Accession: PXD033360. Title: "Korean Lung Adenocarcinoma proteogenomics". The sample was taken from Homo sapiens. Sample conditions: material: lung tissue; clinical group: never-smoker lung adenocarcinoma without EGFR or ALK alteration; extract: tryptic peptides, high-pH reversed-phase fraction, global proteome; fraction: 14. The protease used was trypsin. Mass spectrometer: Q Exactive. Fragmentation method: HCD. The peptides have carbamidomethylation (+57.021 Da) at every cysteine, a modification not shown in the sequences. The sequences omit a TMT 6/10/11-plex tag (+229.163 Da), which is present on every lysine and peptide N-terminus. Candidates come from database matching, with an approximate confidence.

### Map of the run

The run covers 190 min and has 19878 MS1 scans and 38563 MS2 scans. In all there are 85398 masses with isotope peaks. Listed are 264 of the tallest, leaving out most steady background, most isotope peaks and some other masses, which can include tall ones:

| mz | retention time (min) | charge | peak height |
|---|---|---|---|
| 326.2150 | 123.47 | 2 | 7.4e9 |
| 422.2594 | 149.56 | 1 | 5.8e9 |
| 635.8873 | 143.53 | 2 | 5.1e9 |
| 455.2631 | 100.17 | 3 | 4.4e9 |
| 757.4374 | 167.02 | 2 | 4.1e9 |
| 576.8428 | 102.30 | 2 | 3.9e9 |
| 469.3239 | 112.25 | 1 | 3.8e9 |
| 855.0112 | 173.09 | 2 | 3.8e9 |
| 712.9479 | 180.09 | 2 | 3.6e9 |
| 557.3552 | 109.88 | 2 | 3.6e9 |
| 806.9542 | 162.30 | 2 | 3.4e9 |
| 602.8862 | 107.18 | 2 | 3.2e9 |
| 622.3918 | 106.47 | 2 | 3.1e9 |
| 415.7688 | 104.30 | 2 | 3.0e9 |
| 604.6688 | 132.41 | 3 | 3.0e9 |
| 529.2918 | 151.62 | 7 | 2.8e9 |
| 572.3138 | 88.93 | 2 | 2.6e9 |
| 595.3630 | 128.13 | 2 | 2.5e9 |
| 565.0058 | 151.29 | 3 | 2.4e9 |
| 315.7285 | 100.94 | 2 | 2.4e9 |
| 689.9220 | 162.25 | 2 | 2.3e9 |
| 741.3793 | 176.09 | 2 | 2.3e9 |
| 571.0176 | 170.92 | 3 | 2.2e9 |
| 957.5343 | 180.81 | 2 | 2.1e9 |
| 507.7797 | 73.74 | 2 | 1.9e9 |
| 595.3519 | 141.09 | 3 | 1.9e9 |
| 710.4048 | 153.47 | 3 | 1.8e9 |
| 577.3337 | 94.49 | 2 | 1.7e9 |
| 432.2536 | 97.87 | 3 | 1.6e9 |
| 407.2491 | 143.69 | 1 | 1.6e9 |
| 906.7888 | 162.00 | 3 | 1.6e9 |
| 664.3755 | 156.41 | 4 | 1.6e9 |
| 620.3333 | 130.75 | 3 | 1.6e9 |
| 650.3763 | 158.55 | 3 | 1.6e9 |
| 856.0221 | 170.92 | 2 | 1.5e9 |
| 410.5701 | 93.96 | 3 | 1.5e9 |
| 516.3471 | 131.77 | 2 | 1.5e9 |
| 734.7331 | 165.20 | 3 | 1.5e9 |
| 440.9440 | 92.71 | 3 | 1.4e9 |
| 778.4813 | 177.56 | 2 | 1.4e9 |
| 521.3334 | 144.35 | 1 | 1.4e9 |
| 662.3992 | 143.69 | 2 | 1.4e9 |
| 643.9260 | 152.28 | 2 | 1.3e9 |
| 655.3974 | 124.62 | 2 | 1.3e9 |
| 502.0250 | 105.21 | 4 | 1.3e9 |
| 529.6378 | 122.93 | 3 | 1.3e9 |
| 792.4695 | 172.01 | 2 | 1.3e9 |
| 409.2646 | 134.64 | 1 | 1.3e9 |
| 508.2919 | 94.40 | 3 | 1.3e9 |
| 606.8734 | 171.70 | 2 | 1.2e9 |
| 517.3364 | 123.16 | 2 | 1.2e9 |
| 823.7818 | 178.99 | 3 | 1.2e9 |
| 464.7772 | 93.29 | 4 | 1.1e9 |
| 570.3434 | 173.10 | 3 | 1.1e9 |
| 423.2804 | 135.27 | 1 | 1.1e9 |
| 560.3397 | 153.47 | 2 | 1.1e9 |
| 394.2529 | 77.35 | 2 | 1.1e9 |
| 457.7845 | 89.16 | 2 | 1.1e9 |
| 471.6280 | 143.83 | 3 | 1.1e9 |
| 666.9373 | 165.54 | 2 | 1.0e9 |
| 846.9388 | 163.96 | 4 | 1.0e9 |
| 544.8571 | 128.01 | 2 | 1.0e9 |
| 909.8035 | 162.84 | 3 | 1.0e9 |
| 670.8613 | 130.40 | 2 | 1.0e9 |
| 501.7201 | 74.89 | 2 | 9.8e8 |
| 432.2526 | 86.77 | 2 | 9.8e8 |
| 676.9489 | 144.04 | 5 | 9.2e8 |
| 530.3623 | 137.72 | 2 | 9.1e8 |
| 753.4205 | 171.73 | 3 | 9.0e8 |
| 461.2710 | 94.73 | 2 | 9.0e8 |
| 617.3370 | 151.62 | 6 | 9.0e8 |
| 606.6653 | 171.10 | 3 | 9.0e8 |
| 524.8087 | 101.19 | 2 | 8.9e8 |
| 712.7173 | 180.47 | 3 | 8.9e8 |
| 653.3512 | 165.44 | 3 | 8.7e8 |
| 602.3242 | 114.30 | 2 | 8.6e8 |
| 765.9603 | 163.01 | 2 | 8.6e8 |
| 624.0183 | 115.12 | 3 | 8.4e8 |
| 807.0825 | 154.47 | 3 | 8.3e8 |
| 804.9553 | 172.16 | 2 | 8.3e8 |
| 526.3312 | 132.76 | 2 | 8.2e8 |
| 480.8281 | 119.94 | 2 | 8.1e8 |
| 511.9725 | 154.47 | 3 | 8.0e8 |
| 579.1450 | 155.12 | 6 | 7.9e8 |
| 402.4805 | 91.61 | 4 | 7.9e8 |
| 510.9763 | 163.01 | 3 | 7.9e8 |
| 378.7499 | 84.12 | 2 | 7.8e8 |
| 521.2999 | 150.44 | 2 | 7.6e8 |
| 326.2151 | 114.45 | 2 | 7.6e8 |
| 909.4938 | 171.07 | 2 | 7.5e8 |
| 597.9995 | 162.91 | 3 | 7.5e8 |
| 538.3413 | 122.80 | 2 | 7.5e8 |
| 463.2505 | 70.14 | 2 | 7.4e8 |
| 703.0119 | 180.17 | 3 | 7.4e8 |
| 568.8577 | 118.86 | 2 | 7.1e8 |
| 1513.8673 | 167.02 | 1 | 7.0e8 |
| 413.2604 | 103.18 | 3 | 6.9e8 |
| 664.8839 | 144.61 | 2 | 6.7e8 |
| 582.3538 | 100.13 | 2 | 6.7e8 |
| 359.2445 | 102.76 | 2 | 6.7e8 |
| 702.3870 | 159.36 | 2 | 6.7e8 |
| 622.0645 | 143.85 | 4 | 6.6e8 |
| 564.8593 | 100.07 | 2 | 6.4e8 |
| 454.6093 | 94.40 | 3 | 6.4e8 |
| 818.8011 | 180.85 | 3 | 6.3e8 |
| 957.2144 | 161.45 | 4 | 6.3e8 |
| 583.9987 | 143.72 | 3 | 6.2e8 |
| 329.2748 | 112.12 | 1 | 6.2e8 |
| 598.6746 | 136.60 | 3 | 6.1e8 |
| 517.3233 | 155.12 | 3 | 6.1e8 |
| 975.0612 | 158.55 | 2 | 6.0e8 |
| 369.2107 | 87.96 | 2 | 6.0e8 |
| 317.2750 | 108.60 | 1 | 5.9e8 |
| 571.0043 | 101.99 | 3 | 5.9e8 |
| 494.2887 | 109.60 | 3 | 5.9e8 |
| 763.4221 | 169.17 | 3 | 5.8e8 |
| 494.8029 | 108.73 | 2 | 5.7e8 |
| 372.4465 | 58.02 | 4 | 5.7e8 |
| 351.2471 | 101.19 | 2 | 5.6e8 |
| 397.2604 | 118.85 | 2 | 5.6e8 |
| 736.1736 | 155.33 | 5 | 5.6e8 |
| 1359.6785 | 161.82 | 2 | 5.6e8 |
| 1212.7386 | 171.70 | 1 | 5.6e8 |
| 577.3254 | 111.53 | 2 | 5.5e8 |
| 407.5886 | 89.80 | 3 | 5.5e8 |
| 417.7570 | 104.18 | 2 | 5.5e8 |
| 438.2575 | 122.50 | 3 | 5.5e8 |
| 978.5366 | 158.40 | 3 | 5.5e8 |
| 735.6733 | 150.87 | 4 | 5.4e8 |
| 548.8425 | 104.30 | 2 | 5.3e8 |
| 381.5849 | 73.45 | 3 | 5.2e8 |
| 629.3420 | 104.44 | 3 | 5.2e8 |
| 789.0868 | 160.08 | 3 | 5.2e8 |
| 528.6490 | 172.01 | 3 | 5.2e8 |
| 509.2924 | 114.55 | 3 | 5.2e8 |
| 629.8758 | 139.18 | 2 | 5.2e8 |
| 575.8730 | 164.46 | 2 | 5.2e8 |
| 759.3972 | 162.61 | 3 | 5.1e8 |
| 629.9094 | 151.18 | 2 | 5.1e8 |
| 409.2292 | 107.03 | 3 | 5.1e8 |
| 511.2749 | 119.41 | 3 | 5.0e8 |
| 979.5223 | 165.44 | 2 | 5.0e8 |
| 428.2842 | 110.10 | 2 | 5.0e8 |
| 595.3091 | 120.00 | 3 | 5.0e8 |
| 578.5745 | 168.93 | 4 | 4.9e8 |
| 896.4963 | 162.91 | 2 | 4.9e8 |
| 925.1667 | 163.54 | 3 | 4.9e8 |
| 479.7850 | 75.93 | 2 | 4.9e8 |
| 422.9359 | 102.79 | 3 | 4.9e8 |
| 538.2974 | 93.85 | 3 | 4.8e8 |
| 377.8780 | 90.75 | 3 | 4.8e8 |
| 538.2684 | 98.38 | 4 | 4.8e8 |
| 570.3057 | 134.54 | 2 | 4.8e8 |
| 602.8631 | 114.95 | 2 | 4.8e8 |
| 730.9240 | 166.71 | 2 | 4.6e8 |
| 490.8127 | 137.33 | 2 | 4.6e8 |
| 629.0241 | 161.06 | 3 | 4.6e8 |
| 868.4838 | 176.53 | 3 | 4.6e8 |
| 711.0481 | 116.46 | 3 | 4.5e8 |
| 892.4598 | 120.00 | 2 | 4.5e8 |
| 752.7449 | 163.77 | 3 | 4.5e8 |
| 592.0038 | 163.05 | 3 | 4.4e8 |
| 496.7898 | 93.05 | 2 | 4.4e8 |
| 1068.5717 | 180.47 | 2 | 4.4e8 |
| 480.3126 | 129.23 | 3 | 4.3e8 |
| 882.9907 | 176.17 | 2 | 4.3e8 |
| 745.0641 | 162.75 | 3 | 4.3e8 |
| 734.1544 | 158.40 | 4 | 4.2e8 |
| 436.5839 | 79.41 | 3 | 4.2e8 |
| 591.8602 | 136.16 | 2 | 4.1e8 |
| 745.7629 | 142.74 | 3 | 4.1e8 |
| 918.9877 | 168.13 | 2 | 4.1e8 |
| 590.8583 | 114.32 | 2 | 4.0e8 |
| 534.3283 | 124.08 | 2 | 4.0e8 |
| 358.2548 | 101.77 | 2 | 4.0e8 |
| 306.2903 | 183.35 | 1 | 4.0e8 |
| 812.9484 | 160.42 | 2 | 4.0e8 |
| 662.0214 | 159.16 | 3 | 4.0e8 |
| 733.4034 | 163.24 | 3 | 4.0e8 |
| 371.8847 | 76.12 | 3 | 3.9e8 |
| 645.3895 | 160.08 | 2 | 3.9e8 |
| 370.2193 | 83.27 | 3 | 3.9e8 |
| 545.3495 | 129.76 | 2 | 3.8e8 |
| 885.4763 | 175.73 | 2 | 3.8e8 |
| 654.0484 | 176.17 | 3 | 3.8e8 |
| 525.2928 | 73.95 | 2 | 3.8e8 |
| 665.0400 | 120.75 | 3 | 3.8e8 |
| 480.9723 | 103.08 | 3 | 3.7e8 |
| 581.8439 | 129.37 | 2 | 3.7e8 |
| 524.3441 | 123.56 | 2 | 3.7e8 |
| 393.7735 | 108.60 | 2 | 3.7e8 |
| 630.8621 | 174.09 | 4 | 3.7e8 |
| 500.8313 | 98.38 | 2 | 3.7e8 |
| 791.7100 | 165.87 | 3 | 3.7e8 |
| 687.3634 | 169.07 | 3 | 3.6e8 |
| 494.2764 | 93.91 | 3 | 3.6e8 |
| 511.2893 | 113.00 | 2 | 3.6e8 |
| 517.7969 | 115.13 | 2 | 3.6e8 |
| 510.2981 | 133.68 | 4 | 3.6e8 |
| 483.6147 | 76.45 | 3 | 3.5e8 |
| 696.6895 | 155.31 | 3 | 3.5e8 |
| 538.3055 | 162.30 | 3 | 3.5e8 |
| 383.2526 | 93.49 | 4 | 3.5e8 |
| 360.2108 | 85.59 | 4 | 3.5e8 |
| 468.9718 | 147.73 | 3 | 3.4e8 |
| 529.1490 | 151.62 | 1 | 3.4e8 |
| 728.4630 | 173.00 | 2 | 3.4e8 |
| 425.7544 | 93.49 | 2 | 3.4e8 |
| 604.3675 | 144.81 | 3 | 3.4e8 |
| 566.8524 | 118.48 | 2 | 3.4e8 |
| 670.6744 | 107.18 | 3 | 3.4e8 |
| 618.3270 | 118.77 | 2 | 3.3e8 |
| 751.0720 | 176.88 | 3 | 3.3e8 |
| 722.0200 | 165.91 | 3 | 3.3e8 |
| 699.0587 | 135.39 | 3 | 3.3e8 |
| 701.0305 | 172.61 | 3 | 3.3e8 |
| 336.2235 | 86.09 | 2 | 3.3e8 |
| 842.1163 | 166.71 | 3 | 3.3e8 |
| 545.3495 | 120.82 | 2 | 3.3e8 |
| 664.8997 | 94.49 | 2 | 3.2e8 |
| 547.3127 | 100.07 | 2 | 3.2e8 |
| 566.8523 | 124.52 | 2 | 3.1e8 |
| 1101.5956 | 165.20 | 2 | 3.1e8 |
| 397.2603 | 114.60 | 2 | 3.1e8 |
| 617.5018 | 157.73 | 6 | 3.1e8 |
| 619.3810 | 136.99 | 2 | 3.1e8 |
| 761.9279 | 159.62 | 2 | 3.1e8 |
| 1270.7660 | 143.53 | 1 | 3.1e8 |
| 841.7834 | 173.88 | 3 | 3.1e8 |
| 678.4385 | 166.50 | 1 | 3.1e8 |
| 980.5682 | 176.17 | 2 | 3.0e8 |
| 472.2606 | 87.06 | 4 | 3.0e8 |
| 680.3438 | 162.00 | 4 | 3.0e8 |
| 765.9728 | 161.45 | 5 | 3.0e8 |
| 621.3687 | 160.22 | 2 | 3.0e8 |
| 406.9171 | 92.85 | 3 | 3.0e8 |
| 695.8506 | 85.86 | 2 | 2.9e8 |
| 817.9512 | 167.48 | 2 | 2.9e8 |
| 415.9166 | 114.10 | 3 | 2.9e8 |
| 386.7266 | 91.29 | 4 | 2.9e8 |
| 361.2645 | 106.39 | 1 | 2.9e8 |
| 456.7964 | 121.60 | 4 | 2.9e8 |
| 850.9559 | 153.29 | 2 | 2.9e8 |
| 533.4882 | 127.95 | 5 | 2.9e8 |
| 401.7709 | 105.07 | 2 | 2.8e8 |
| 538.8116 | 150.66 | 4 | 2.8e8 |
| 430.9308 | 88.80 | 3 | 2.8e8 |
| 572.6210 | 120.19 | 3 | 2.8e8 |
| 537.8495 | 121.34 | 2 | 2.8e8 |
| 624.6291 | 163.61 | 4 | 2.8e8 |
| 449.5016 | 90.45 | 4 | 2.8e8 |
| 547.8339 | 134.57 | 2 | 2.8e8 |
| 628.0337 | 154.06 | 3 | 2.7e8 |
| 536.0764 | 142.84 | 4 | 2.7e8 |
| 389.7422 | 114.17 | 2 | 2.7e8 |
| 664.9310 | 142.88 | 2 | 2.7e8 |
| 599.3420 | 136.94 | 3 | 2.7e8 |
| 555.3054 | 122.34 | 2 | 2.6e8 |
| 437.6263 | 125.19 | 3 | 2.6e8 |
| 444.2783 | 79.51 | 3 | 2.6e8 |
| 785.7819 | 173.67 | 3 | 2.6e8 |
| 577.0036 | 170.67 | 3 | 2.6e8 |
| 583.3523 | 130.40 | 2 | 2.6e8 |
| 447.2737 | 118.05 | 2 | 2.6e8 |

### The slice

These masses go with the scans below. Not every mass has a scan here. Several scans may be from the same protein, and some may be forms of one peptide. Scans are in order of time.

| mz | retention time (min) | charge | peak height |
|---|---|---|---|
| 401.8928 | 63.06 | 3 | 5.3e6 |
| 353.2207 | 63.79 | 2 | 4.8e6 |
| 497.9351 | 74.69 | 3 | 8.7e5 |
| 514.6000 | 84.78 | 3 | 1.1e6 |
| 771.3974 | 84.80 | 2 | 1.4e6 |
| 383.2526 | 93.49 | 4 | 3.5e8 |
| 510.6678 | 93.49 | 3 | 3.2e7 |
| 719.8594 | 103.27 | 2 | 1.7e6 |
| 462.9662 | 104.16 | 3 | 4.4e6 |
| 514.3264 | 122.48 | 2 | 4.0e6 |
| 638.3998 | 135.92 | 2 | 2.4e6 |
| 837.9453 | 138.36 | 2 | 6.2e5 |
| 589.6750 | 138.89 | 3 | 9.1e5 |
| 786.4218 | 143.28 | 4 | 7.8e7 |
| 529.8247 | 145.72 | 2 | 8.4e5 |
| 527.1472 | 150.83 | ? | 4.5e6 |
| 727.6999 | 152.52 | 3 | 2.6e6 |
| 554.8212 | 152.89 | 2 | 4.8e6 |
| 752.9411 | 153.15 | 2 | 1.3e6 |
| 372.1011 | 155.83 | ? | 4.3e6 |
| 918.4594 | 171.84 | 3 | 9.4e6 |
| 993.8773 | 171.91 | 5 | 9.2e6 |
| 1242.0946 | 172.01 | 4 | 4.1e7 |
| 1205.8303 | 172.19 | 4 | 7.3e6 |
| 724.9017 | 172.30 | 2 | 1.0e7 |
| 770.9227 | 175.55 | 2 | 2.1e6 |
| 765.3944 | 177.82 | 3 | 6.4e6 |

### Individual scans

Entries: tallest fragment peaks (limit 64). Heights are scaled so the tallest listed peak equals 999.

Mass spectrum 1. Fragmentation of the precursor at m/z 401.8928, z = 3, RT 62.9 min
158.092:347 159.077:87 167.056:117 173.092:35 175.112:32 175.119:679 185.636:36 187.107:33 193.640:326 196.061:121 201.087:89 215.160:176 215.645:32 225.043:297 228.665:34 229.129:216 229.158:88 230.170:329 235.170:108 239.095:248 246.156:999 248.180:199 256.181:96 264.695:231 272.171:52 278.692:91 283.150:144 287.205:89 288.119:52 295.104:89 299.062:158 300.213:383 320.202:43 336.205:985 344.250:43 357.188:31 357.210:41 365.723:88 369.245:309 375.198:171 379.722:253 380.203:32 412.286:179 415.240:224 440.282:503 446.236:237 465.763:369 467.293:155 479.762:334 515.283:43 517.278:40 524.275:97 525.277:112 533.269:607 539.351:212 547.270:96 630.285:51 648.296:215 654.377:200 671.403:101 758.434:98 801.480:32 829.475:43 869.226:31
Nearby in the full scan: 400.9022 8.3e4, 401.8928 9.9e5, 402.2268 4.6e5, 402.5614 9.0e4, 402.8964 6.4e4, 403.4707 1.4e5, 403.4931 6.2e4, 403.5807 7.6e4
Suggested sequence: RAVDSAEAR
Confidence: 0.99
Next best: none
Protein: Intraflagellar transport protein 27 homolog (IFT27, Q9BW83)
Assignments: y2 (246.16) | b4 2+ (336.21) | y1 (175.12) | y5 (533.27) | b2-NH3 (440.28) | y1-NH3 (158.09) | b7 2+ (479.76) | intact tag (230.17) | b1 2+ (193.64) | b5 2+ (379.72) | y4 (446.24) | b6 2+ (415.24) | y2-NH3 (229.13) | y6 (648.30) | b3-NH3 (539.35) | b4-NH3 (654.38) | y3 (375.20) | b4 (671.40) | b5 (758.43) | b3 2+ (278.69) | internal AE (201.09) | b2 2+ (229.16) | internal SA (159.08) | internal SAE (288.12) | y6-H2O (630.29) | b6 (829.48) | b8 2+ (515.28) | internal AE-CO (173.09) | a6 (801.48) | y3-H2O (357.19)

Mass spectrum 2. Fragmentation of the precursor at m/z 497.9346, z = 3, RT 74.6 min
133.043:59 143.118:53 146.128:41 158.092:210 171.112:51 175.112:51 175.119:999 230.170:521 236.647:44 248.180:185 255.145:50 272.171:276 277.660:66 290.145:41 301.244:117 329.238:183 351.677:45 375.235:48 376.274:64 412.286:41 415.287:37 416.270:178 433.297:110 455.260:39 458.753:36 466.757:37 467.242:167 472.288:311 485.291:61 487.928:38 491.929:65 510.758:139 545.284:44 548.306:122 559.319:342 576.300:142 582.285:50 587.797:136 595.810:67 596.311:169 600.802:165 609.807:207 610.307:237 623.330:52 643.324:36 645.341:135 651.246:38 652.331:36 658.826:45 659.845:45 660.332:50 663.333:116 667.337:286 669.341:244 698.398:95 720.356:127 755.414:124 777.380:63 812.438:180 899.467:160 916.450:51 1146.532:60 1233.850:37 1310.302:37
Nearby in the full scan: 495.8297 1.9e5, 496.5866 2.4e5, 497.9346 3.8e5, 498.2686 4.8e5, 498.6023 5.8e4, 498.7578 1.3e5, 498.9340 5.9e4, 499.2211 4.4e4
Suggested sequence: VSCSGGRSPTVR
Confidence: 0.99
Next best: none
Protein: Collagen alpha-3(VI) chain (COL6A3, P12111)
Assignments: y1 (175.12) | intact tag (230.17) | y5 (559.32) | y4 (472.29) | b10 2+ iso1 (610.31) | y1-NH3 (158.09) | b10 2+ (609.81) | b1 (329.24) | y8-NH3 (812.44) | b2 (416.27) | b7 2+ (467.24) | b10-H2O 2+ (600.80) | y9-NH3 (899.47) | b3 (576.30) | b8 2+ (510.76) | b5 (720.36) | y7-NH3 (755.41) | a3 (548.31) | a1 (301.24) | b4 (663.33) | y6-NH3 (698.40) | prec-H2O 3+ (491.93) | b6 (777.38) | y11-NH3 (1146.53) | imm C(cam) (133.04) | b7-NH3 (916.45) | y11 2+ (582.29) | y3 (375.24) | y4 2+ (236.65) | y4-NH3 (455.26) | y9 2+ (458.75)

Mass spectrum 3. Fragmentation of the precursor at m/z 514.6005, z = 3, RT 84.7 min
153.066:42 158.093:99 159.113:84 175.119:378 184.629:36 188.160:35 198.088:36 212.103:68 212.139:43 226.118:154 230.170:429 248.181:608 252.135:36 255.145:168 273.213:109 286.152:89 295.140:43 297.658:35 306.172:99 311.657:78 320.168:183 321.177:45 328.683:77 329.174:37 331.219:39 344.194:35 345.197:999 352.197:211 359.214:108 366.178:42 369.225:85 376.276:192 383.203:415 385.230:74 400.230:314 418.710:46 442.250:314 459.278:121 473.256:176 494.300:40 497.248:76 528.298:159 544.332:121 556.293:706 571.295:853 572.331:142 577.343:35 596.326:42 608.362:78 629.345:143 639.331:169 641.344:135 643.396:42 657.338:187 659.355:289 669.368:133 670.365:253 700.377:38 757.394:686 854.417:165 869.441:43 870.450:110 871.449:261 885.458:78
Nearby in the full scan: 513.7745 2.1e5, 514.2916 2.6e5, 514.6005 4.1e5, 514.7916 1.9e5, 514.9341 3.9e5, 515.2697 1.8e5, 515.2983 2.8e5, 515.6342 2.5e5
Suggested sequence: DPNTQSVGNPQR
Confidence: 0.99
Next best: none
Protein: GTPase Era, mitochondrial (ERAL1, O75616)
Assignments: b1 (345.20) | y5 (571.30) | b3 (556.29) | y7 (757.39) | intact tag (230.17) | y3-NH3 (383.20) | y1 (175.12) | y3 (400.23) | b2 (442.25) | y6 (670.37) | b4 (657.34) | b4-H2O (639.33) | b6-H2O (854.42) | a3 (528.30) | internal PQ (226.12) | a4 (629.35) | y1-NH3 (158.09) | y5 2+ (286.15) | y8 (885.46) | y4-NH3 (497.25) | internal PN (212.10)

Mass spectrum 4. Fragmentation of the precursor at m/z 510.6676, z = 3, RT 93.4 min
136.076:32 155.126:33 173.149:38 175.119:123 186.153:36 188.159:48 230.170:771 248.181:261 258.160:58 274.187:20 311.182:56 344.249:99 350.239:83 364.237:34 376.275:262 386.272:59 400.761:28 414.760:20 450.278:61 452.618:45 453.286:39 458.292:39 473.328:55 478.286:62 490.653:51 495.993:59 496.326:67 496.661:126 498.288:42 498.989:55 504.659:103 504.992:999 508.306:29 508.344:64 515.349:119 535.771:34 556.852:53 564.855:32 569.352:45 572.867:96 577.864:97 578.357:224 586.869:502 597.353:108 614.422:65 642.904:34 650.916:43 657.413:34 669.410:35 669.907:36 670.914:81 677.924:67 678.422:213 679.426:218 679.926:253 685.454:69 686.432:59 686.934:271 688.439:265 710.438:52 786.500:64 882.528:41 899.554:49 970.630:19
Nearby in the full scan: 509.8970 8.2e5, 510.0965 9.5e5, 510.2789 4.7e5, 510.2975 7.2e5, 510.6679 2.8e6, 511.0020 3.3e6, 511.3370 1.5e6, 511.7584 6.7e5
Suggested sequence: REVITAVRK
Confidence: 0.99
Next best: none
Protein: Collagen alpha-3(VI) chain (COL6A3, P12111)
Assignments: prec-NH3 3+ (504.99) | intact tag (230.17) | y1 (376.28) | y2-NH3 (515.35) | b3-NH3 (597.35) | prec-H2O 3+ (504.66) | b8 2+ (577.86) | y8 2+ (572.87) | y4-NH3 (685.45) | y3-NH3 (614.42) | y5-NH3 (786.50) | y7 2+ (508.34) | b6 2+ (450.28) | b1 (386.27) | b2 2+ (258.16) | b4-NH3 (710.44) | b6 (899.55) | b8-NH3 2+ (569.35) | b2-NH3 (498.29) | b6-NH3 (882.53) | b4 2+ (364.24) | b5 2+ (414.76)

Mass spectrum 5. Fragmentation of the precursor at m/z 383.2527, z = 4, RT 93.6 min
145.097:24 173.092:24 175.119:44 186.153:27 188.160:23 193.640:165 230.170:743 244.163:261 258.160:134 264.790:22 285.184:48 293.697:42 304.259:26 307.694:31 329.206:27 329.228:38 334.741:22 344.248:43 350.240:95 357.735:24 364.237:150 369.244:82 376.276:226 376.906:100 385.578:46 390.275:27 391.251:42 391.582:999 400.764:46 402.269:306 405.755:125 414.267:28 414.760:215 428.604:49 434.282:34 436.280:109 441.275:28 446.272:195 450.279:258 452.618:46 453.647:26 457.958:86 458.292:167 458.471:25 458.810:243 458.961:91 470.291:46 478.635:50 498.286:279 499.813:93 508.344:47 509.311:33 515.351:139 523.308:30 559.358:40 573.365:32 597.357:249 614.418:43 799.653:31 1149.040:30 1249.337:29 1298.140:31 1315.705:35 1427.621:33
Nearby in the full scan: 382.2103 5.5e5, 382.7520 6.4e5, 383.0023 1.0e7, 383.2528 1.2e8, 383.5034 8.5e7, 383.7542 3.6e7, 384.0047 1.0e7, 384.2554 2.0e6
The same neutral mass as scan 4, at another charge and at about the same time. Shared peaks include that scan's b2 2+, b4 2+, b5 2+, b6 2+, y1 and y7 2+.
Suggested sequence: REVITAVRK
Confidence: 0.99
Next best: none
Protein: Collagen alpha-3(VI) chain (COL6A3, P12111)
Assignments: intact tag (230.17) | y5 2+ (402.27) | b2-NH3 (498.29) | b6 2+ (450.28) | b3-NH3 (597.36) | y6 2+ (458.81) | y1 (376.28) | b5 2+ (414.76) | b1 2+ (193.64) | b4 2+ (364.24) | y2-NH3 (515.35) | b2 2+ (258.16) | b5-H2O 2+ (405.76) | b7 2+ (499.81) | y7 2+ (508.34) | b8 3+ (385.58) | y3-NH3 (614.42) | b3 2+ (307.69) | b6-H2O 2+ (441.28) | internal TA (173.09) | internal TA-CO (145.10)

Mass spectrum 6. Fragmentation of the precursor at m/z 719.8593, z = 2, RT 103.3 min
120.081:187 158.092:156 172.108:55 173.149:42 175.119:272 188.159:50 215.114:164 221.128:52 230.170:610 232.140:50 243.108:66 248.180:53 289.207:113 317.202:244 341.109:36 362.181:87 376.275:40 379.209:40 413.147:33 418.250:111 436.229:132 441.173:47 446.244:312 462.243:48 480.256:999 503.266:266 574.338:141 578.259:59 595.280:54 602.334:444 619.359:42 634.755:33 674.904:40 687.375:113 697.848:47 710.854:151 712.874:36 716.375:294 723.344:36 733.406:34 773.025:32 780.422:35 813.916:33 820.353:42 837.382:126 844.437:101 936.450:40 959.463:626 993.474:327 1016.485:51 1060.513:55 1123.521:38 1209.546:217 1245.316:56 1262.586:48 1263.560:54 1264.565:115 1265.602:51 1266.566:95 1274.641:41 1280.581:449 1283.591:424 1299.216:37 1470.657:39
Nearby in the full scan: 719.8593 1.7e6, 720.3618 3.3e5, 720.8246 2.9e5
Suggested sequence: SEGVNQDTFGR
Confidence: 0.99
Next best: none
Protein: Collagen alpha-3(VI) chain (COL6A3, P12111)
Assignments: y4 (480.26) | b7 (959.46) | intact tag (230.17) | b4 (602.33) | y9 (993.47) | b2 (446.24) | b5 (716.38) | y1 (175.12) | b3 (503.27) | b1 (317.20) | imm F (120.08) | y2-NH3 (215.11) | y1-NH3 (158.09) | prec-H2O 2+ (710.85) | a4 (574.34) | y7 (837.38) | a1 (289.21) | a2 (418.25) | b6 (844.44) | internal NQ (243.11) | y5-NH3 (578.26) | b8 (1060.51) | y5 (595.28) | y2 (232.14) | y4-H2O (462.24) | y7-NH3 (820.35) | y8 (936.45) | y3 (379.21) | y6 (723.34)

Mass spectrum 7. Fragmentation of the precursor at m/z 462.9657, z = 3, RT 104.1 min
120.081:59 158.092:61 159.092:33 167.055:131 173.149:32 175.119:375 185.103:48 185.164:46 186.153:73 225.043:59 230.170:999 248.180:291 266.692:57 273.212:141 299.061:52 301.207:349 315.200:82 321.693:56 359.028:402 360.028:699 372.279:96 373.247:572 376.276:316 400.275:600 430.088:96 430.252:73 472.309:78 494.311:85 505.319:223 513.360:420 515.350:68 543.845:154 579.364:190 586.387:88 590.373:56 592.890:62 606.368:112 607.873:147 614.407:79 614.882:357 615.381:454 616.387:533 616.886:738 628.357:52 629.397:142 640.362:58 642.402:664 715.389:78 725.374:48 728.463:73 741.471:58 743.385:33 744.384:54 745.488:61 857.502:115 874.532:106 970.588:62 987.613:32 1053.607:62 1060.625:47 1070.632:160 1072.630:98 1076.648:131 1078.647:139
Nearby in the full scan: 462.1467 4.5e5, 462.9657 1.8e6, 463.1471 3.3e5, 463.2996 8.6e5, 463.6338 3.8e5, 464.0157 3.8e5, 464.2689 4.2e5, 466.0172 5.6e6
Suggested sequence: AVIEVNKR
Confidence: 0.99
Next best: none
Protein: a variant or close relative of Collagen alpha-3(VI) chain (COL6A3, P12111)
Assignments: intact tag (230.17) | b4 (642.40) | b2 (400.28) | y4 2+ (373.25) | b3 (513.36) | y1 (175.12) | b1 (301.21) | y7 2+ (543.85) | y3-NH3 (629.40) | a1 (273.21) | y5-NH3 (857.50) | y5 (874.53) | a2 (372.28) | y6 2+ (494.31) | y3-NH3 2+ (315.20) | a4 (614.41) | y4-NH3 (728.46) | y2-NH3 (515.35) | y6-NH3 (970.59) | y4 (745.49) | y1-NH3 (158.09) | b5 (741.47) | y2 2+ (266.69) | y6 (987.61)

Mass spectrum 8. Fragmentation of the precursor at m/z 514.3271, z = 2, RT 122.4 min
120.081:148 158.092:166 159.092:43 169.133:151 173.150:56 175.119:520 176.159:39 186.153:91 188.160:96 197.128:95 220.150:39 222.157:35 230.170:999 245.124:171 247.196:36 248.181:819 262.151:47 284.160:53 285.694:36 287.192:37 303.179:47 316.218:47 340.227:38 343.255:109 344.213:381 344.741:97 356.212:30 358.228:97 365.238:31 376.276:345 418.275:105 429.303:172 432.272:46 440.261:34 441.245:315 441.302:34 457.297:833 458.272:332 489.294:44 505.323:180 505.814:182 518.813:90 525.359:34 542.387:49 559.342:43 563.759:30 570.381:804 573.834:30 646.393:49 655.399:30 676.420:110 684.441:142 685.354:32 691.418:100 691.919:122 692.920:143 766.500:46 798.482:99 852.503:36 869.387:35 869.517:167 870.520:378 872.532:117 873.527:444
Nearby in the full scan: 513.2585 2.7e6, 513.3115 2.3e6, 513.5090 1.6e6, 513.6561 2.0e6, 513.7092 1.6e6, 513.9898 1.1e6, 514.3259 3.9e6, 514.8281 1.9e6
Suggested sequence: NLIPVSR
Confidence: 0.90
Next best: none
Protein: Sp110 nuclear body protein (SP110, Q9HB58)
Assignments: intact tag (230.17) | b2 (457.30) | b3 (570.38) | y1 (175.12) | b1 (344.21) | y4 (458.27) | y4-NH3 (441.25) | prec-NH3 2+ (505.81) | prec-H2O 2+ (505.32) | a2 (429.30) | y2-NH3 (245.12) | y1-NH3 (158.09) | internal PV-CO (169.13) | y6 (684.44) | internal PV (197.13) | internal PVS (284.16) | a3 (542.39) | y2 (262.15) | a1 (316.22) | b5 (766.50) | y4-H2O (440.26)

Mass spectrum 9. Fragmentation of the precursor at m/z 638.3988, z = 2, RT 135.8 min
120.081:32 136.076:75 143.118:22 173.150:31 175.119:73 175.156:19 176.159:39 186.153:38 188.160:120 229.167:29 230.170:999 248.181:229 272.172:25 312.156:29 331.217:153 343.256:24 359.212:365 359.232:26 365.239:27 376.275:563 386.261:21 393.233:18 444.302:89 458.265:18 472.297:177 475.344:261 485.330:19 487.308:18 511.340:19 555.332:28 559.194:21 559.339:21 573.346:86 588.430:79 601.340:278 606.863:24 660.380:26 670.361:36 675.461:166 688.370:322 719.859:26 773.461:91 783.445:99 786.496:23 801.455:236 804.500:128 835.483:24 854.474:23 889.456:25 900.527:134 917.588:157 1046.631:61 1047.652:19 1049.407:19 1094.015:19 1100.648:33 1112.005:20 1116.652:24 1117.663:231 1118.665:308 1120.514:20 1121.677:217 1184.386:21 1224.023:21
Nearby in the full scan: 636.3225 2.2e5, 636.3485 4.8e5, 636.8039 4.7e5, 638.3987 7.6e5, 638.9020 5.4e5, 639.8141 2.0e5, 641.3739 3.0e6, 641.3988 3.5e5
Suggested sequence: EIESIVK
Confidence: 0.99
Next best: none
Protein: Reticulon-4 (RTN4, Q9NQC3) (or a close relative)
Assignments: intact tag (230.17) | y1 (376.28) | b1 (359.21) | b4 (688.37) | b3 (601.34) | y2 (475.34) | b5 (801.46) | b2 (472.30) | y4 (675.46) | y6 (917.59) | a1 (331.22) | b6 (900.53) | y5 (804.50) | b5-H2O (783.45) | a5 (773.46) | a2 (444.30) | a3 (573.35) | y3 (588.43) | b4-H2O (670.36) | a4 (660.38) | y5-H2O (786.50)

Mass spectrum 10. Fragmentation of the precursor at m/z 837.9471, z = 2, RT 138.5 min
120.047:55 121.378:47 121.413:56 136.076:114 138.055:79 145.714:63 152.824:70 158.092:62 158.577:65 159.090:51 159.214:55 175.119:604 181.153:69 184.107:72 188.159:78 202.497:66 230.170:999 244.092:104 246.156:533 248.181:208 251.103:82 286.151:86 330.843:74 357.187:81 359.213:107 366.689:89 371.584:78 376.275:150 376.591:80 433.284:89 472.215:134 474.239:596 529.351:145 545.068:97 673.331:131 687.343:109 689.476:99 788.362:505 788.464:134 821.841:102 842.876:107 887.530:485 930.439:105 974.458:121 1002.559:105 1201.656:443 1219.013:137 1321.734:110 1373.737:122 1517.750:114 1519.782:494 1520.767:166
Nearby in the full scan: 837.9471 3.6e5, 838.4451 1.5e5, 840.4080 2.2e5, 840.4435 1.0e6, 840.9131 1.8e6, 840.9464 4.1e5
Suggested sequence: EDAQDVSLALTQR
Confidence: 0.99
Next best: none
Protein: Collagen alpha-3(VI) chain (COL6A3, P12111)
Assignments: intact tag (230.17) | y1 (175.12) | b2 (474.24) | b5 (788.36) | y8 (887.53) | y11 (1201.66) | y7 (788.46) | b4 (673.33) | b7 (974.46) | b1 (359.21) | y9 (1002.56) | y2-NH3 (286.15) | y1-NH3 (158.09)

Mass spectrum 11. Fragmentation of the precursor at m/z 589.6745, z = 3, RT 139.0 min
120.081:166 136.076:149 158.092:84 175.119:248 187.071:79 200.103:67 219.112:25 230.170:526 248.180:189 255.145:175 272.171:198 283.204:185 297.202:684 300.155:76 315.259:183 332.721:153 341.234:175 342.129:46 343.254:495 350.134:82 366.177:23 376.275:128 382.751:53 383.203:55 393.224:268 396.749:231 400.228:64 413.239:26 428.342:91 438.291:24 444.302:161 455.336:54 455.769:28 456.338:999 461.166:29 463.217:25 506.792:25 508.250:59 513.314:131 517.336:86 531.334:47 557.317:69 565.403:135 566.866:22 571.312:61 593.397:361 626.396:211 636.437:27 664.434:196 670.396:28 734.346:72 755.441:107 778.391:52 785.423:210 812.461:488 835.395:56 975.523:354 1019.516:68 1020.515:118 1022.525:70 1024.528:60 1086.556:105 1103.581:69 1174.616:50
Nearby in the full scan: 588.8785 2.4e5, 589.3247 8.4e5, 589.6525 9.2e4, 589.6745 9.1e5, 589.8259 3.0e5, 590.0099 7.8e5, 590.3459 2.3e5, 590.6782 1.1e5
Suggested sequence: LLHAQYGELIQPR
Confidence: 0.99
Next best: none
Protein: Serine/threonine-protein kinase SMG1 (SMG1, Q96Q15)
Assignments: b2 (456.34) | b3 2+ (297.20) | intact tag (230.17) | b1 (343.25) | y7 (812.46) | b3 (593.40) | y8 (975.52) | y1 (175.12) | b5 2+ (396.75) | y5 (626.40) | y2 (272.17) | b4 (664.43) | a1 (315.26) | y2-NH3 (255.15) | b4 2+ (332.72) | imm Y (136.08) | a3 (565.40) | y4 (513.31) | y6 (755.44) | y9-NH3 (1086.56) | a2 (428.34) | y1-NH3 (158.09) | internal YGE (350.13) | internal GE (187.07) | internal GEL (300.16) | y9 (1103.58) | internal AQ (200.10) | y3 (400.23) | b8 2+ (571.31) | y3-NH3 (383.20) | y10 (1174.62) | a4 (636.44) | internal GELI (413.24) | internal YGEL (463.22) | b7 2+ (506.79)

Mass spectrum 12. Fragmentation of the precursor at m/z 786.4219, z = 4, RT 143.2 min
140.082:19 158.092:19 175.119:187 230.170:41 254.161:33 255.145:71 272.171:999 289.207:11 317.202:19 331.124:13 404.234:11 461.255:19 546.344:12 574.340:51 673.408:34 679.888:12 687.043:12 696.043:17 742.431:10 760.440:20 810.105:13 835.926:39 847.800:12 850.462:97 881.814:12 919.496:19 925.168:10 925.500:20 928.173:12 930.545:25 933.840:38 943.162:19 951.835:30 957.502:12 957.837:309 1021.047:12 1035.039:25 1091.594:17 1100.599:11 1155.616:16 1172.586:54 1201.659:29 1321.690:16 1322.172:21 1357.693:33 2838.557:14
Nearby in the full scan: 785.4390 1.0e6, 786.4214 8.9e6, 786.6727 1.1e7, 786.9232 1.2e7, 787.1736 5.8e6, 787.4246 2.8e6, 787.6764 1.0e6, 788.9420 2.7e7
Suggested sequence: SSGIVSLGVGDRNIDRTELQTITNDPR
Confidence: 0.99
Next best: none
Protein: Collagen alpha-3(VI) chain (COL6A3, P12111)
Assignments: y2 (272.17) | b25 3+ (957.84) | y1 (175.12) | b15 2+ (850.46) | y2-NH3 (255.15) | b4 (574.34) | intact tag (230.17) | b5 (673.41) | y2-H2O (254.16) | b11 (1201.66) | b18-NH3 2+ (1035.04) | b8 (930.55) | b6 (760.44) | b3 (461.26) | b1 (317.20) | y1-NH3 (158.09) | b24 3+ (919.50) | b19-NH3 2+ (1091.59) | b18 3+ (696.04) | b20-NH3 2+ (1155.62) | b21 3+ (810.11) | internal TND (331.12) | a4 (546.34) | b22 3+ (847.80) | b2 (404.23) | a1 (289.21) | b6-H2O (742.43)

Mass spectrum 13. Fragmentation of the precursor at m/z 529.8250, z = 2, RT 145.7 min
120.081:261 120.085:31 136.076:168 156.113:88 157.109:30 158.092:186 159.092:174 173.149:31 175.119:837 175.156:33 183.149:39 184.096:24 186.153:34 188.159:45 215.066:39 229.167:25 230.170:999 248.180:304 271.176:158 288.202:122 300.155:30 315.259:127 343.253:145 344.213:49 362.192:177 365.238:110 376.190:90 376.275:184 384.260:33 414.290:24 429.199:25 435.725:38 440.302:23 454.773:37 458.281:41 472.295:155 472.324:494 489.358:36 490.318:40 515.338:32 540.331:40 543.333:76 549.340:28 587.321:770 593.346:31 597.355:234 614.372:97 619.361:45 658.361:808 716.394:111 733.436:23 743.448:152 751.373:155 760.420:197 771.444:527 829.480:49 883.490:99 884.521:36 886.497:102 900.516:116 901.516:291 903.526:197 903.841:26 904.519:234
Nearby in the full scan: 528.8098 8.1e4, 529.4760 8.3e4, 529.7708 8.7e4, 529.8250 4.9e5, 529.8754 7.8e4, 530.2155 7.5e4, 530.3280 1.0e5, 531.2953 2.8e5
Suggested sequence: LEDALLR
Confidence: 0.95
Next best: none
Protein: Synemin (SYNM, O15061)
Assignments: intact tag (230.17) | y1 (175.12) | b4 (658.36) | b3 (587.32) | b5 (771.44) | y4 (472.32) | y1-NH3 (158.09) | y2-NH3 (271.18) | b2 (472.30) | a5 (743.45) | b1 (343.25) | a1 (315.26) | y2 (288.20) | y6 (716.39) | b6 (884.52) | y3-NH3 (384.26) | internal DAL (300.16) | y1-H2O (157.11) | internal EDAL (429.20)

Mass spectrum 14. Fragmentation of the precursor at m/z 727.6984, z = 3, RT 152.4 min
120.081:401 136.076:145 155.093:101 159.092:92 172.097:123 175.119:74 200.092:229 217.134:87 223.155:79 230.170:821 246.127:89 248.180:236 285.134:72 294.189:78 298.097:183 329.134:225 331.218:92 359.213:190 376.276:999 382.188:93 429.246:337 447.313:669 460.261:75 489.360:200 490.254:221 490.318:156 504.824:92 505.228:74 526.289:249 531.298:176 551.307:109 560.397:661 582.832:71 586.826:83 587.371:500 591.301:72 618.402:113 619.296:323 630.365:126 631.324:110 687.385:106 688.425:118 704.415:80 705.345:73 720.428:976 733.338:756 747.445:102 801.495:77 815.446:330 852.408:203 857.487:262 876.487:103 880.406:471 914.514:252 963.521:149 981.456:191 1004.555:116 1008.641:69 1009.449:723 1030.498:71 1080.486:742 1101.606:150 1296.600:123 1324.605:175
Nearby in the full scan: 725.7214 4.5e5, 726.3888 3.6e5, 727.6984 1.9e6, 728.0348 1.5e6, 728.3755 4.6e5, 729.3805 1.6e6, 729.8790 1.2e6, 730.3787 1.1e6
Suggested sequence: EMENFEAPFHCLAK
Confidence: 0.99
Next best: none
Protein: Intraflagellar transport protein 27 homolog (IFT27, Q9BW83)
Assignments: y1 (376.28) | y4 (720.43) | intact tag (230.17) | b4 (733.34) | b7 (1080.49) | b6 (1009.45) | y2 (447.31) | y3 (560.40) | b5 (880.41) | imm F (120.08) | y5 2+ (429.25) | b3 (619.30) | y5 (857.49) | b2 (490.25) | a5 (852.41) | a6 (981.46) | b1 (359.21) | internal HC (298.10) | b9 (1324.61) | y7 (1101.61) | y6 (1004.56) | y7 2+ (551.31) | internal PFH (382.19) | a1 (331.22) | y8 2+ (586.83) | a4 (705.35) | a3 (591.30) | internal FH (285.13)

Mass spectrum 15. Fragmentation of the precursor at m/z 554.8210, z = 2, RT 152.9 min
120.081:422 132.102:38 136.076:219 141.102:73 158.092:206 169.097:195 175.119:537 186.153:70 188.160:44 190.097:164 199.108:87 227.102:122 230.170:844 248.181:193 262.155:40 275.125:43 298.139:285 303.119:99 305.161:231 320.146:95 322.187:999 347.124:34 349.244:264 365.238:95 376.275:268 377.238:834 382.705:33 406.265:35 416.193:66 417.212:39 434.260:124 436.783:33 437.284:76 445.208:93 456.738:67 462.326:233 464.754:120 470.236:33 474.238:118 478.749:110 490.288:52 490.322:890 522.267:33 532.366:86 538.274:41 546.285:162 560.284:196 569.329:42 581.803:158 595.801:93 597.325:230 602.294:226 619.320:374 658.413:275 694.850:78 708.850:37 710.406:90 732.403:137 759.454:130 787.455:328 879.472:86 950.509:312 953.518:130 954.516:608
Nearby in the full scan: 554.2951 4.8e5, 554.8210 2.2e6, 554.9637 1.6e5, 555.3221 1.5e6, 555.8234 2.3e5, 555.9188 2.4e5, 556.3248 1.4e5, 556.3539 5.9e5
Suggested sequence: FIPAEFR
Confidence: 0.99
Next best: none
Protein: Collagen alpha-3(VI) chain (COL6A3, P12111)
Assignments: y2 (322.19) | b2 (490.32) | intact tag (230.17) | b1 (377.24) | y1 (175.12) | imm F (120.08) | y5 (619.32) | b5 (787.46) | internal PAE (298.14) | b4 (658.41) | a1 (349.24) | a2 (462.33) | y2-NH3 (305.16) | y5-NH3 (602.29) | y1-NH3 (158.09) | internal PA (169.10) | y6 (732.40) | internal PAEF (445.21) | internal PA-CO (141.10) | y4 (522.27)

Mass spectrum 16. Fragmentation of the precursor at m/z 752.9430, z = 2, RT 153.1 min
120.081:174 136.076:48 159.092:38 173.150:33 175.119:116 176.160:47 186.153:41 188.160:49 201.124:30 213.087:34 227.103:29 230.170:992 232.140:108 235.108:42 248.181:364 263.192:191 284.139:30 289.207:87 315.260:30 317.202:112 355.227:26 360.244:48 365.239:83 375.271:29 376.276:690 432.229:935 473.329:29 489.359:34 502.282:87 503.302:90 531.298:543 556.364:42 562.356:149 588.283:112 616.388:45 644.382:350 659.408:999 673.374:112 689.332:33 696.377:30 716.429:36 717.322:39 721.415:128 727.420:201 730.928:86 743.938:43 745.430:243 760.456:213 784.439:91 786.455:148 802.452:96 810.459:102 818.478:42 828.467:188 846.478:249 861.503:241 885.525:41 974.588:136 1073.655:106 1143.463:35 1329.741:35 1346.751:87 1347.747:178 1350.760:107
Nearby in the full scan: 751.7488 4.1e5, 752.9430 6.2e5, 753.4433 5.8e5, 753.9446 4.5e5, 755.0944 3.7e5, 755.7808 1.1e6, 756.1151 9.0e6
Suggested sequence: SDVLTTPWK
Confidence: 0.99
Next best: none
Protein: Tyrosine-protein kinase JAK1 (JAK1, P23458)
Assignments: y3 (659.41) | intact tag (230.17) | b2 (432.23) | y1 (376.28) | b3 (531.30) | b4 (644.38) | b6 (846.48) | b5 (745.43) | y5 (861.50) | y4 (760.46) | b5-H2O (727.42) | b6-H2O (828.47) | y2 (562.36) | y6 (974.59) | b1 (317.20) | y7 (1073.66) | a3 (503.30) | a1 (289.21) | a4 (616.39) | prec-H2O 2+ (743.94) | a6 (818.48) | imm W (159.09) | internal PW (284.14)

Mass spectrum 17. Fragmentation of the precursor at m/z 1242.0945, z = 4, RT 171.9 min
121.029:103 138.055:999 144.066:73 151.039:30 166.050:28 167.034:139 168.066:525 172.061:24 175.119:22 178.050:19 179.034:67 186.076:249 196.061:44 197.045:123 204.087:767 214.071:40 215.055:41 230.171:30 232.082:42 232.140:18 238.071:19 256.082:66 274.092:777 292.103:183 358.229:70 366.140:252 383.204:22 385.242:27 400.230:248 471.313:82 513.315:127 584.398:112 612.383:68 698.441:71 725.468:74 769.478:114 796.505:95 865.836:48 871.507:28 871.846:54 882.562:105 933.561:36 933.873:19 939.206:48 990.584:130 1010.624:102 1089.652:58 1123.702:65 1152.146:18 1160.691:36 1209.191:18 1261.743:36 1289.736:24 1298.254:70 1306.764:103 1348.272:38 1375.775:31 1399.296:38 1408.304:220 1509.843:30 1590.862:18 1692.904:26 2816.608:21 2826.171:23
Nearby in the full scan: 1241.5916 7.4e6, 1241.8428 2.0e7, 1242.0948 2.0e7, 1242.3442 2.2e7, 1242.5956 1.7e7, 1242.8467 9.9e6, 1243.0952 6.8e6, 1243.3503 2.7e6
Suggested sequence: QLINALQINNTAVGHALVLPAGR plus an N-glycan near 2353 Da; its composition is open
Confidence: 0.90
Next best: none
Protein: Collagen alpha-3(VI) chain (COL6A3, P12111)
Assignments: oxonium HexNAc fragment (138.06) | oxonium HexNAc (204.09) | oxonium HexNAc-2H2O (168.07) | oxonium HexHexNAc (366.14) | oxonium HexNAc-H2O (186.08) | y4 (400.23) | Y1 2+ (1408.30) | y10 (990.58) | y5 (513.32) | b5 (769.48) | b3 (584.40) | b6 (882.56) | Y0 2+ (1306.76) | b7 (1010.62) | y8 (796.51) | b2 (471.31) | y7 (725.47) | oxonium HexNAc fragment (144.07) | b4 (698.44) | b1 (358.23) | y6 (612.38) | b8 (1123.70) | y11 (1089.65) | Y0 3+ iso1 (871.85) | Y1 3+ (939.21) | y9 (933.56) | y13 (1261.74) | y12 (1160.69) | y14 (1375.78) | Y2 2+ (1509.84) | intact tag (230.17) | Y0 3+ (871.51) | y4-NH3 (383.20) | y1 (175.12) | Y3 2+ (1590.86) | y2 (232.14)

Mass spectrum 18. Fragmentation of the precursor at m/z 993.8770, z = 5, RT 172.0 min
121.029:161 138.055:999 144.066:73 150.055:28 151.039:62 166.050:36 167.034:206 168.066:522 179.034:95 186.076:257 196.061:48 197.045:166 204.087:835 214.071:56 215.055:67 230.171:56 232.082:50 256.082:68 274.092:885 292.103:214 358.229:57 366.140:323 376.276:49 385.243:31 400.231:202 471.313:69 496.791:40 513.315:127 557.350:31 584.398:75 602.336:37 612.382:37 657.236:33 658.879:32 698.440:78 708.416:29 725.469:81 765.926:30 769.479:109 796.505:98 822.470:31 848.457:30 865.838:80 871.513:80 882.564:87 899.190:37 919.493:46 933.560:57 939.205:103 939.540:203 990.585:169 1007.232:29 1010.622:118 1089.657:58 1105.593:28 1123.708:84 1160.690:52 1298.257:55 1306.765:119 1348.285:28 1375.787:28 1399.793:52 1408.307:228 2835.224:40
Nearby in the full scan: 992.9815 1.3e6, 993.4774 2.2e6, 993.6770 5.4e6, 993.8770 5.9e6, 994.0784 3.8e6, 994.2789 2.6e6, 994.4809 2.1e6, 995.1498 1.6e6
Suggested sequence: QLINALQINNTAVGHALVLPAGR plus an N-glycan near 2353 Da; its composition is open
Confidence: 0.90
Next best: none
Protein: Collagen alpha-3(VI) chain (COL6A3, P12111)
Assignments: oxonium HexNAc fragment (138.06) | oxonium HexNAc (204.09) | oxonium HexNAc-2H2O (168.07) | oxonium HexHexNAc (366.14) | oxonium HexNAc-H2O (186.08) | Y1 2+ (1408.31) | Y1 3+ iso1 (939.54) | y4 (400.23) | y10 (990.59) | y5 (513.32) | Y0 2+ (1306.77) | b7 (1010.62) | b5 (769.48) | Y1 3+ (939.21) | y8 (796.51) | b6 (882.56) | b8 (1123.71) | y7 (725.47) | Y0 3+ (871.51) | b4 (698.44) | b3 (584.40) | oxonium HexNAc fragment (144.07) | b2 (471.31) | y11 (1089.66) | y9 (933.56) | b1 (358.23) | intact tag (230.17) | y12 (1160.69) | y6 (612.38) | y14 (1375.79)

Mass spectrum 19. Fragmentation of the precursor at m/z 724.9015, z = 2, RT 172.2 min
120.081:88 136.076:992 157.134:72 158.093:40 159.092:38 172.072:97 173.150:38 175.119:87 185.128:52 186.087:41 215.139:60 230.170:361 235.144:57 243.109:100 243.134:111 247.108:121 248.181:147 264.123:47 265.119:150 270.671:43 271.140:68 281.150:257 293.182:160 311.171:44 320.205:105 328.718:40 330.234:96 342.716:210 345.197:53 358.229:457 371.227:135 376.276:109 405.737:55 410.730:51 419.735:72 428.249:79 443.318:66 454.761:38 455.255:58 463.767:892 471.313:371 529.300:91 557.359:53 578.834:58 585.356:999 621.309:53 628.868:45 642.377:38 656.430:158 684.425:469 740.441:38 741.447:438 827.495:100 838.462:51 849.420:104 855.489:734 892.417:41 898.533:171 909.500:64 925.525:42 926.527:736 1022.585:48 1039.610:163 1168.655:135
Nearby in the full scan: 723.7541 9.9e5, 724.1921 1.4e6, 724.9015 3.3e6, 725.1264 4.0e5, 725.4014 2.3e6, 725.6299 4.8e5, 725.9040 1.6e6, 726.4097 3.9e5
Suggested sequence: QINVGNALEYV
Confidence: 0.99
Next best: none
Protein: Collagen alpha-3(VI) chain (COL6A3, P12111)
Assignments: b3 (585.36) | imm Y (136.08) | b7 (926.53) | b6 (855.49) | b4 (684.43) | b1 (358.23) | b5 (741.45) | b2 (471.31) | intact tag (230.17) | y2 (281.15) | a7 (898.53) | b8 (1039.61) | a4 (656.43) | b9 (1168.66) | internal LE (243.13) | internal GNA (243.11) | a6 (827.50) | internal GN (172.07) | a1 (330.23) | internal AL-CO (157.13) | internal NVG (271.14) | a2 (443.32) | b7-NH3 (909.50) | internal LE-CO (215.14) | a3 (557.36) | internal AL (185.13) | b6-NH3 (838.46) | b8-NH3 (1022.59) | internal NA (186.09) | internal NA-CO (158.09)

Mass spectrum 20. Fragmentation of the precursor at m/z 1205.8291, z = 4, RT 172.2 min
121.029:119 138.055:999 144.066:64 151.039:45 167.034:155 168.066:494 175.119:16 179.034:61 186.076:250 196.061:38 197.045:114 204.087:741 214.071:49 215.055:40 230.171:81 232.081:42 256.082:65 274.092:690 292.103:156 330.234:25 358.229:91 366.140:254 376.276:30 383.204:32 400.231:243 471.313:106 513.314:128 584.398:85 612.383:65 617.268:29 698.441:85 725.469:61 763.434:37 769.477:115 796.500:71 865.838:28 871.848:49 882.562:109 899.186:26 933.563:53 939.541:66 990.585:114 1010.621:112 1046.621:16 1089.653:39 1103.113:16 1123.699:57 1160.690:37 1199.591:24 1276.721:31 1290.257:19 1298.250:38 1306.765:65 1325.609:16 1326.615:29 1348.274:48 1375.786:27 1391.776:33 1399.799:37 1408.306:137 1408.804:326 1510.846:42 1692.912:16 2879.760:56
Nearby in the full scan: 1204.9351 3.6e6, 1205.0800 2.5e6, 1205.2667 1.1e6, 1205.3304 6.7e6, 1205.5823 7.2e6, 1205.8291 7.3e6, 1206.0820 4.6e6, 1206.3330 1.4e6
Suggested sequence: QLINALQINNTAVGHALVLPAGR carrying about 2206 Da of N-glycan of unsettled composition, taking the precursor as the M+2 isotope peak
Confidence: 0.90
Next best: none
Protein: Collagen alpha-3(VI) chain (COL6A3, P12111)
Assignments: oxonium HexNAc fragment (138.06) | oxonium HexNAc (204.09) | oxonium NeuAc-H2O (274.09) | oxonium HexNAc-2H2O (168.07) | Y1 2+ iso1 (1408.80) | oxonium HexHexNAc (366.14) | oxonium HexNAc-H2O (186.08) | y4 (400.23) | oxonium NeuAc (292.10) | Y1 2+ (1408.31) | y5 (513.31) | b5 (769.48) | y10 (990.59) | b7 (1010.62) | b6 (882.56) | b2 (471.31) | b1 (358.23) | b3 (584.40) | b4 (698.44) | intact tag (230.17) | y8 (796.50) | Y0 2+ (1306.77) | y6 (612.38) | oxonium HexNAc fragment (144.07) | y7 (725.47) | b8 (1123.70) | y9 (933.56) | y11 (1089.65) | y12 (1160.69) | y4-NH3 (383.20) | y14 (1375.79) | a1 (330.23) | y1 (175.12)

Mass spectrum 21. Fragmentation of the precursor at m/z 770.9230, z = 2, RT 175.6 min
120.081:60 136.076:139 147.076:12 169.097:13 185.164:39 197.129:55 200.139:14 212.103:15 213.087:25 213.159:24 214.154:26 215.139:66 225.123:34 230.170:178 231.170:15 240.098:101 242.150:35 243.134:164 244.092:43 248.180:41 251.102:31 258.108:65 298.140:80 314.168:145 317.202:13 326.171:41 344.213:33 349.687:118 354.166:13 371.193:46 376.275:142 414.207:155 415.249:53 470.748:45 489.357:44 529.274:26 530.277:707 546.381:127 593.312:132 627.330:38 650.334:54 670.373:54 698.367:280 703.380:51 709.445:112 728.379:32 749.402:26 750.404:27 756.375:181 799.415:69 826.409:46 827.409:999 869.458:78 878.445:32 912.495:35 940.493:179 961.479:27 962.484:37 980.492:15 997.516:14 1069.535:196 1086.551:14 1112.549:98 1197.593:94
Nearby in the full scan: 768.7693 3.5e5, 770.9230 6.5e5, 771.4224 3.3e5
Suggested sequence: NADPAELEQIVL
Confidence: 0.99
Next best: none
Protein: Collagen alpha-3(VI) chain (COL6A3, P12111)
Assignments: b6 (827.41) | b3 (530.28) | b5 (698.37) | b8 (1069.54) | b7 (940.49) | intact tag (230.17) | internal EL (243.13) | internal AEL (314.17) | internal EQ-H2O (240.10) | b9 (1197.59) | internal PAE (298.14) | a6 (799.42) | internal EL-CO (215.14) | internal EQ (258.11) | a5 (670.37) | b2 (415.25) | internal LEQ (371.19) | b4 (627.33) | a7 (912.50) | internal QI (242.15) | internal EL-H2O (225.12) | b1 (344.21) | internal QI-CO (214.15) | internal DP (213.09) | y2-H2O (213.16) | y2 (231.17) | internal PA (169.10)

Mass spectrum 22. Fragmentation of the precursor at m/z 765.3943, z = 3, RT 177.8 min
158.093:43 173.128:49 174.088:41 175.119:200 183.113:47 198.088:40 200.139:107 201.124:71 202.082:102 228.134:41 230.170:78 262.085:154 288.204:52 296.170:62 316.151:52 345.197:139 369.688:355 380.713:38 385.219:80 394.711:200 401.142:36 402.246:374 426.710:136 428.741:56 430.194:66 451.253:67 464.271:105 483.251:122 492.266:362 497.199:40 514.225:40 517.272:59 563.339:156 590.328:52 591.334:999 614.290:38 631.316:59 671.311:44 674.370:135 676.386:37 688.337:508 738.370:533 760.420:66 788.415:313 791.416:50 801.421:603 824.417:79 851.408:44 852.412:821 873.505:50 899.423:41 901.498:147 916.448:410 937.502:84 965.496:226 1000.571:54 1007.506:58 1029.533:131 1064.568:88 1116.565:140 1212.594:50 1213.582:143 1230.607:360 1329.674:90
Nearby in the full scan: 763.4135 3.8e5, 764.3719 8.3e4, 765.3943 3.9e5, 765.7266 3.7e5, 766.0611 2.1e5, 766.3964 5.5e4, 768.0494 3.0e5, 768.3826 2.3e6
Suggested sequence: DFVM[+15.9949]NLVNSLDIGNDNIR
Confidence: 0.99
Next best: none
Protein: Collagen alpha-3(VI) chain (COL6A3, P12111)
Assignments: b3 (591.33) | b5 (852.41) | y7 (801.42) | b4 (738.37) | y6 (688.34) | y8 (916.45) | y3 (402.25) | b2 (492.27) | y11 (1230.61) | b5-CH4SO (788.42) | b6 (965.50) | y1 (175.12) | a3 (563.34) | internal M[+15.9949]N (262.09) | b6-CH4SO (901.50) | y11-NH3 (1213.58) | y10 (1116.57) | b1 (345.20) | b4-CH4SO (674.37) | y9 (1029.53) | internal NL-CO (200.14) | a2 (464.27) | internal NS (202.08) | y12 (1329.67) | b7 (1064.57) | a6 (937.50) | y3-NH3 (385.22) | a5 (824.42) | intact tag (230.17) | internal SL (201.12) | internal NSLD (430.19) | y4 (517.27) | y5 (631.32) | b7-CH4SO (1000.57) | y2 (288.20) | internal SLD (316.15) | y11-H2O (1212.59) | internal SL-CO (173.13) | internal SL-H2O (183.11) | y6-NH3 (671.31) | y1-NH3 (158.09) | internal NL (228.13) | internal NS-CO (174.09) | y8-NH3 (899.42) | y5-NH3 (614.29) | internal GNDN (401.14)

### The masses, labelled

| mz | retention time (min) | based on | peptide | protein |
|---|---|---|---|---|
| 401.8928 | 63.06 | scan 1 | RAVDSAEAR | IFT27 |
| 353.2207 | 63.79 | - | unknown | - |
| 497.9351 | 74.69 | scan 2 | VSCSGGRSPTVR | COL6A3 |
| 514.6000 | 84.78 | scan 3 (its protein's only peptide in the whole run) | DPNTQSVGNPQR | ERAL1 (rests on one peptide) |
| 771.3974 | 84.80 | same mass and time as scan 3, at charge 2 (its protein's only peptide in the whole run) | DPNTQSVGNPQR | ERAL1 (rests on one peptide) |
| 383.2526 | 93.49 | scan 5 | REVITAVRK | COL6A3 |
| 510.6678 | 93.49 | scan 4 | REVITAVRK | COL6A3 |
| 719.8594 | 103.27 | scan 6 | SEGVNQDTFGR | COL6A3 |
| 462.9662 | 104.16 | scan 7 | AVIEVNKR | a variant or close relative of COL6A3 |
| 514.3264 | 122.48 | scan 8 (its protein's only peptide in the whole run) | NLIPVSR | SP110 (rests on one peptide) |
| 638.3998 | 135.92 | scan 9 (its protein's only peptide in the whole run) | EIESIVK | RTN4 (or a close relative) (rests on one peptide) |
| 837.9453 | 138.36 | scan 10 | EDAQDVSLALTQR | COL6A3 |
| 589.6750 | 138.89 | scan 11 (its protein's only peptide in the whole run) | LLHAQYGELIQPR | SMG1 (rests on one peptide) |
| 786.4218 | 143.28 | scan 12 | SSGIVSLGVGDRNIDRTELQTITNDPR | COL6A3 |
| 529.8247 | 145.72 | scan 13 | LEDALLR | SYNM |
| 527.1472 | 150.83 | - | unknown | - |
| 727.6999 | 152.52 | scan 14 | EMENFEAPFHCLAK | IFT27 |
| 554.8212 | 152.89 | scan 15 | FIPAEFR | COL6A3 |
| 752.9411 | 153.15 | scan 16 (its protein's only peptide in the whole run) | SDVLTTPWK | JAK1 (rests on one peptide) |
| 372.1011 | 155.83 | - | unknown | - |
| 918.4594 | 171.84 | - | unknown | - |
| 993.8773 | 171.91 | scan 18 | QLINALQINNTAVGHALVLPAGR plus an N-glycan near 2353 Da; its composition is open | COL6A3 |
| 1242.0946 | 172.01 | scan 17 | QLINALQINNTAVGHALVLPAGR plus an N-glycan near 2353 Da; its composition is open | COL6A3 |
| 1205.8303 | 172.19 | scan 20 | QLINALQINNTAVGHALVLPAGR plus an N-glycan near 2206 Da; its composition is open, taking the precursor as the M+2 isotope peak | COL6A3 |
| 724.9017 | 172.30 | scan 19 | QINVGNALEYV | COL6A3 |
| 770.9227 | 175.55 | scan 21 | NADPAELEQIVL | COL6A3 |
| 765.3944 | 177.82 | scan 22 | DFVM[+15.9949]NLVNSLDIGNDNIR | COL6A3 |

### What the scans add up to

- Scans 1 and 14: 2 peptides of Intraflagellar transport protein 27 homolog (IFT27, Q9BW83). These scans cover residues 131-139 and 156-169 of its 186 residues.
- Scans 2, 4, 5, 6, 7, 10, 12, 15, 17, 18, 19, 20, 21 and 22: 11 peptides of Collagen alpha-3(VI) chain (COL6A3, P12111) or of its close relatives.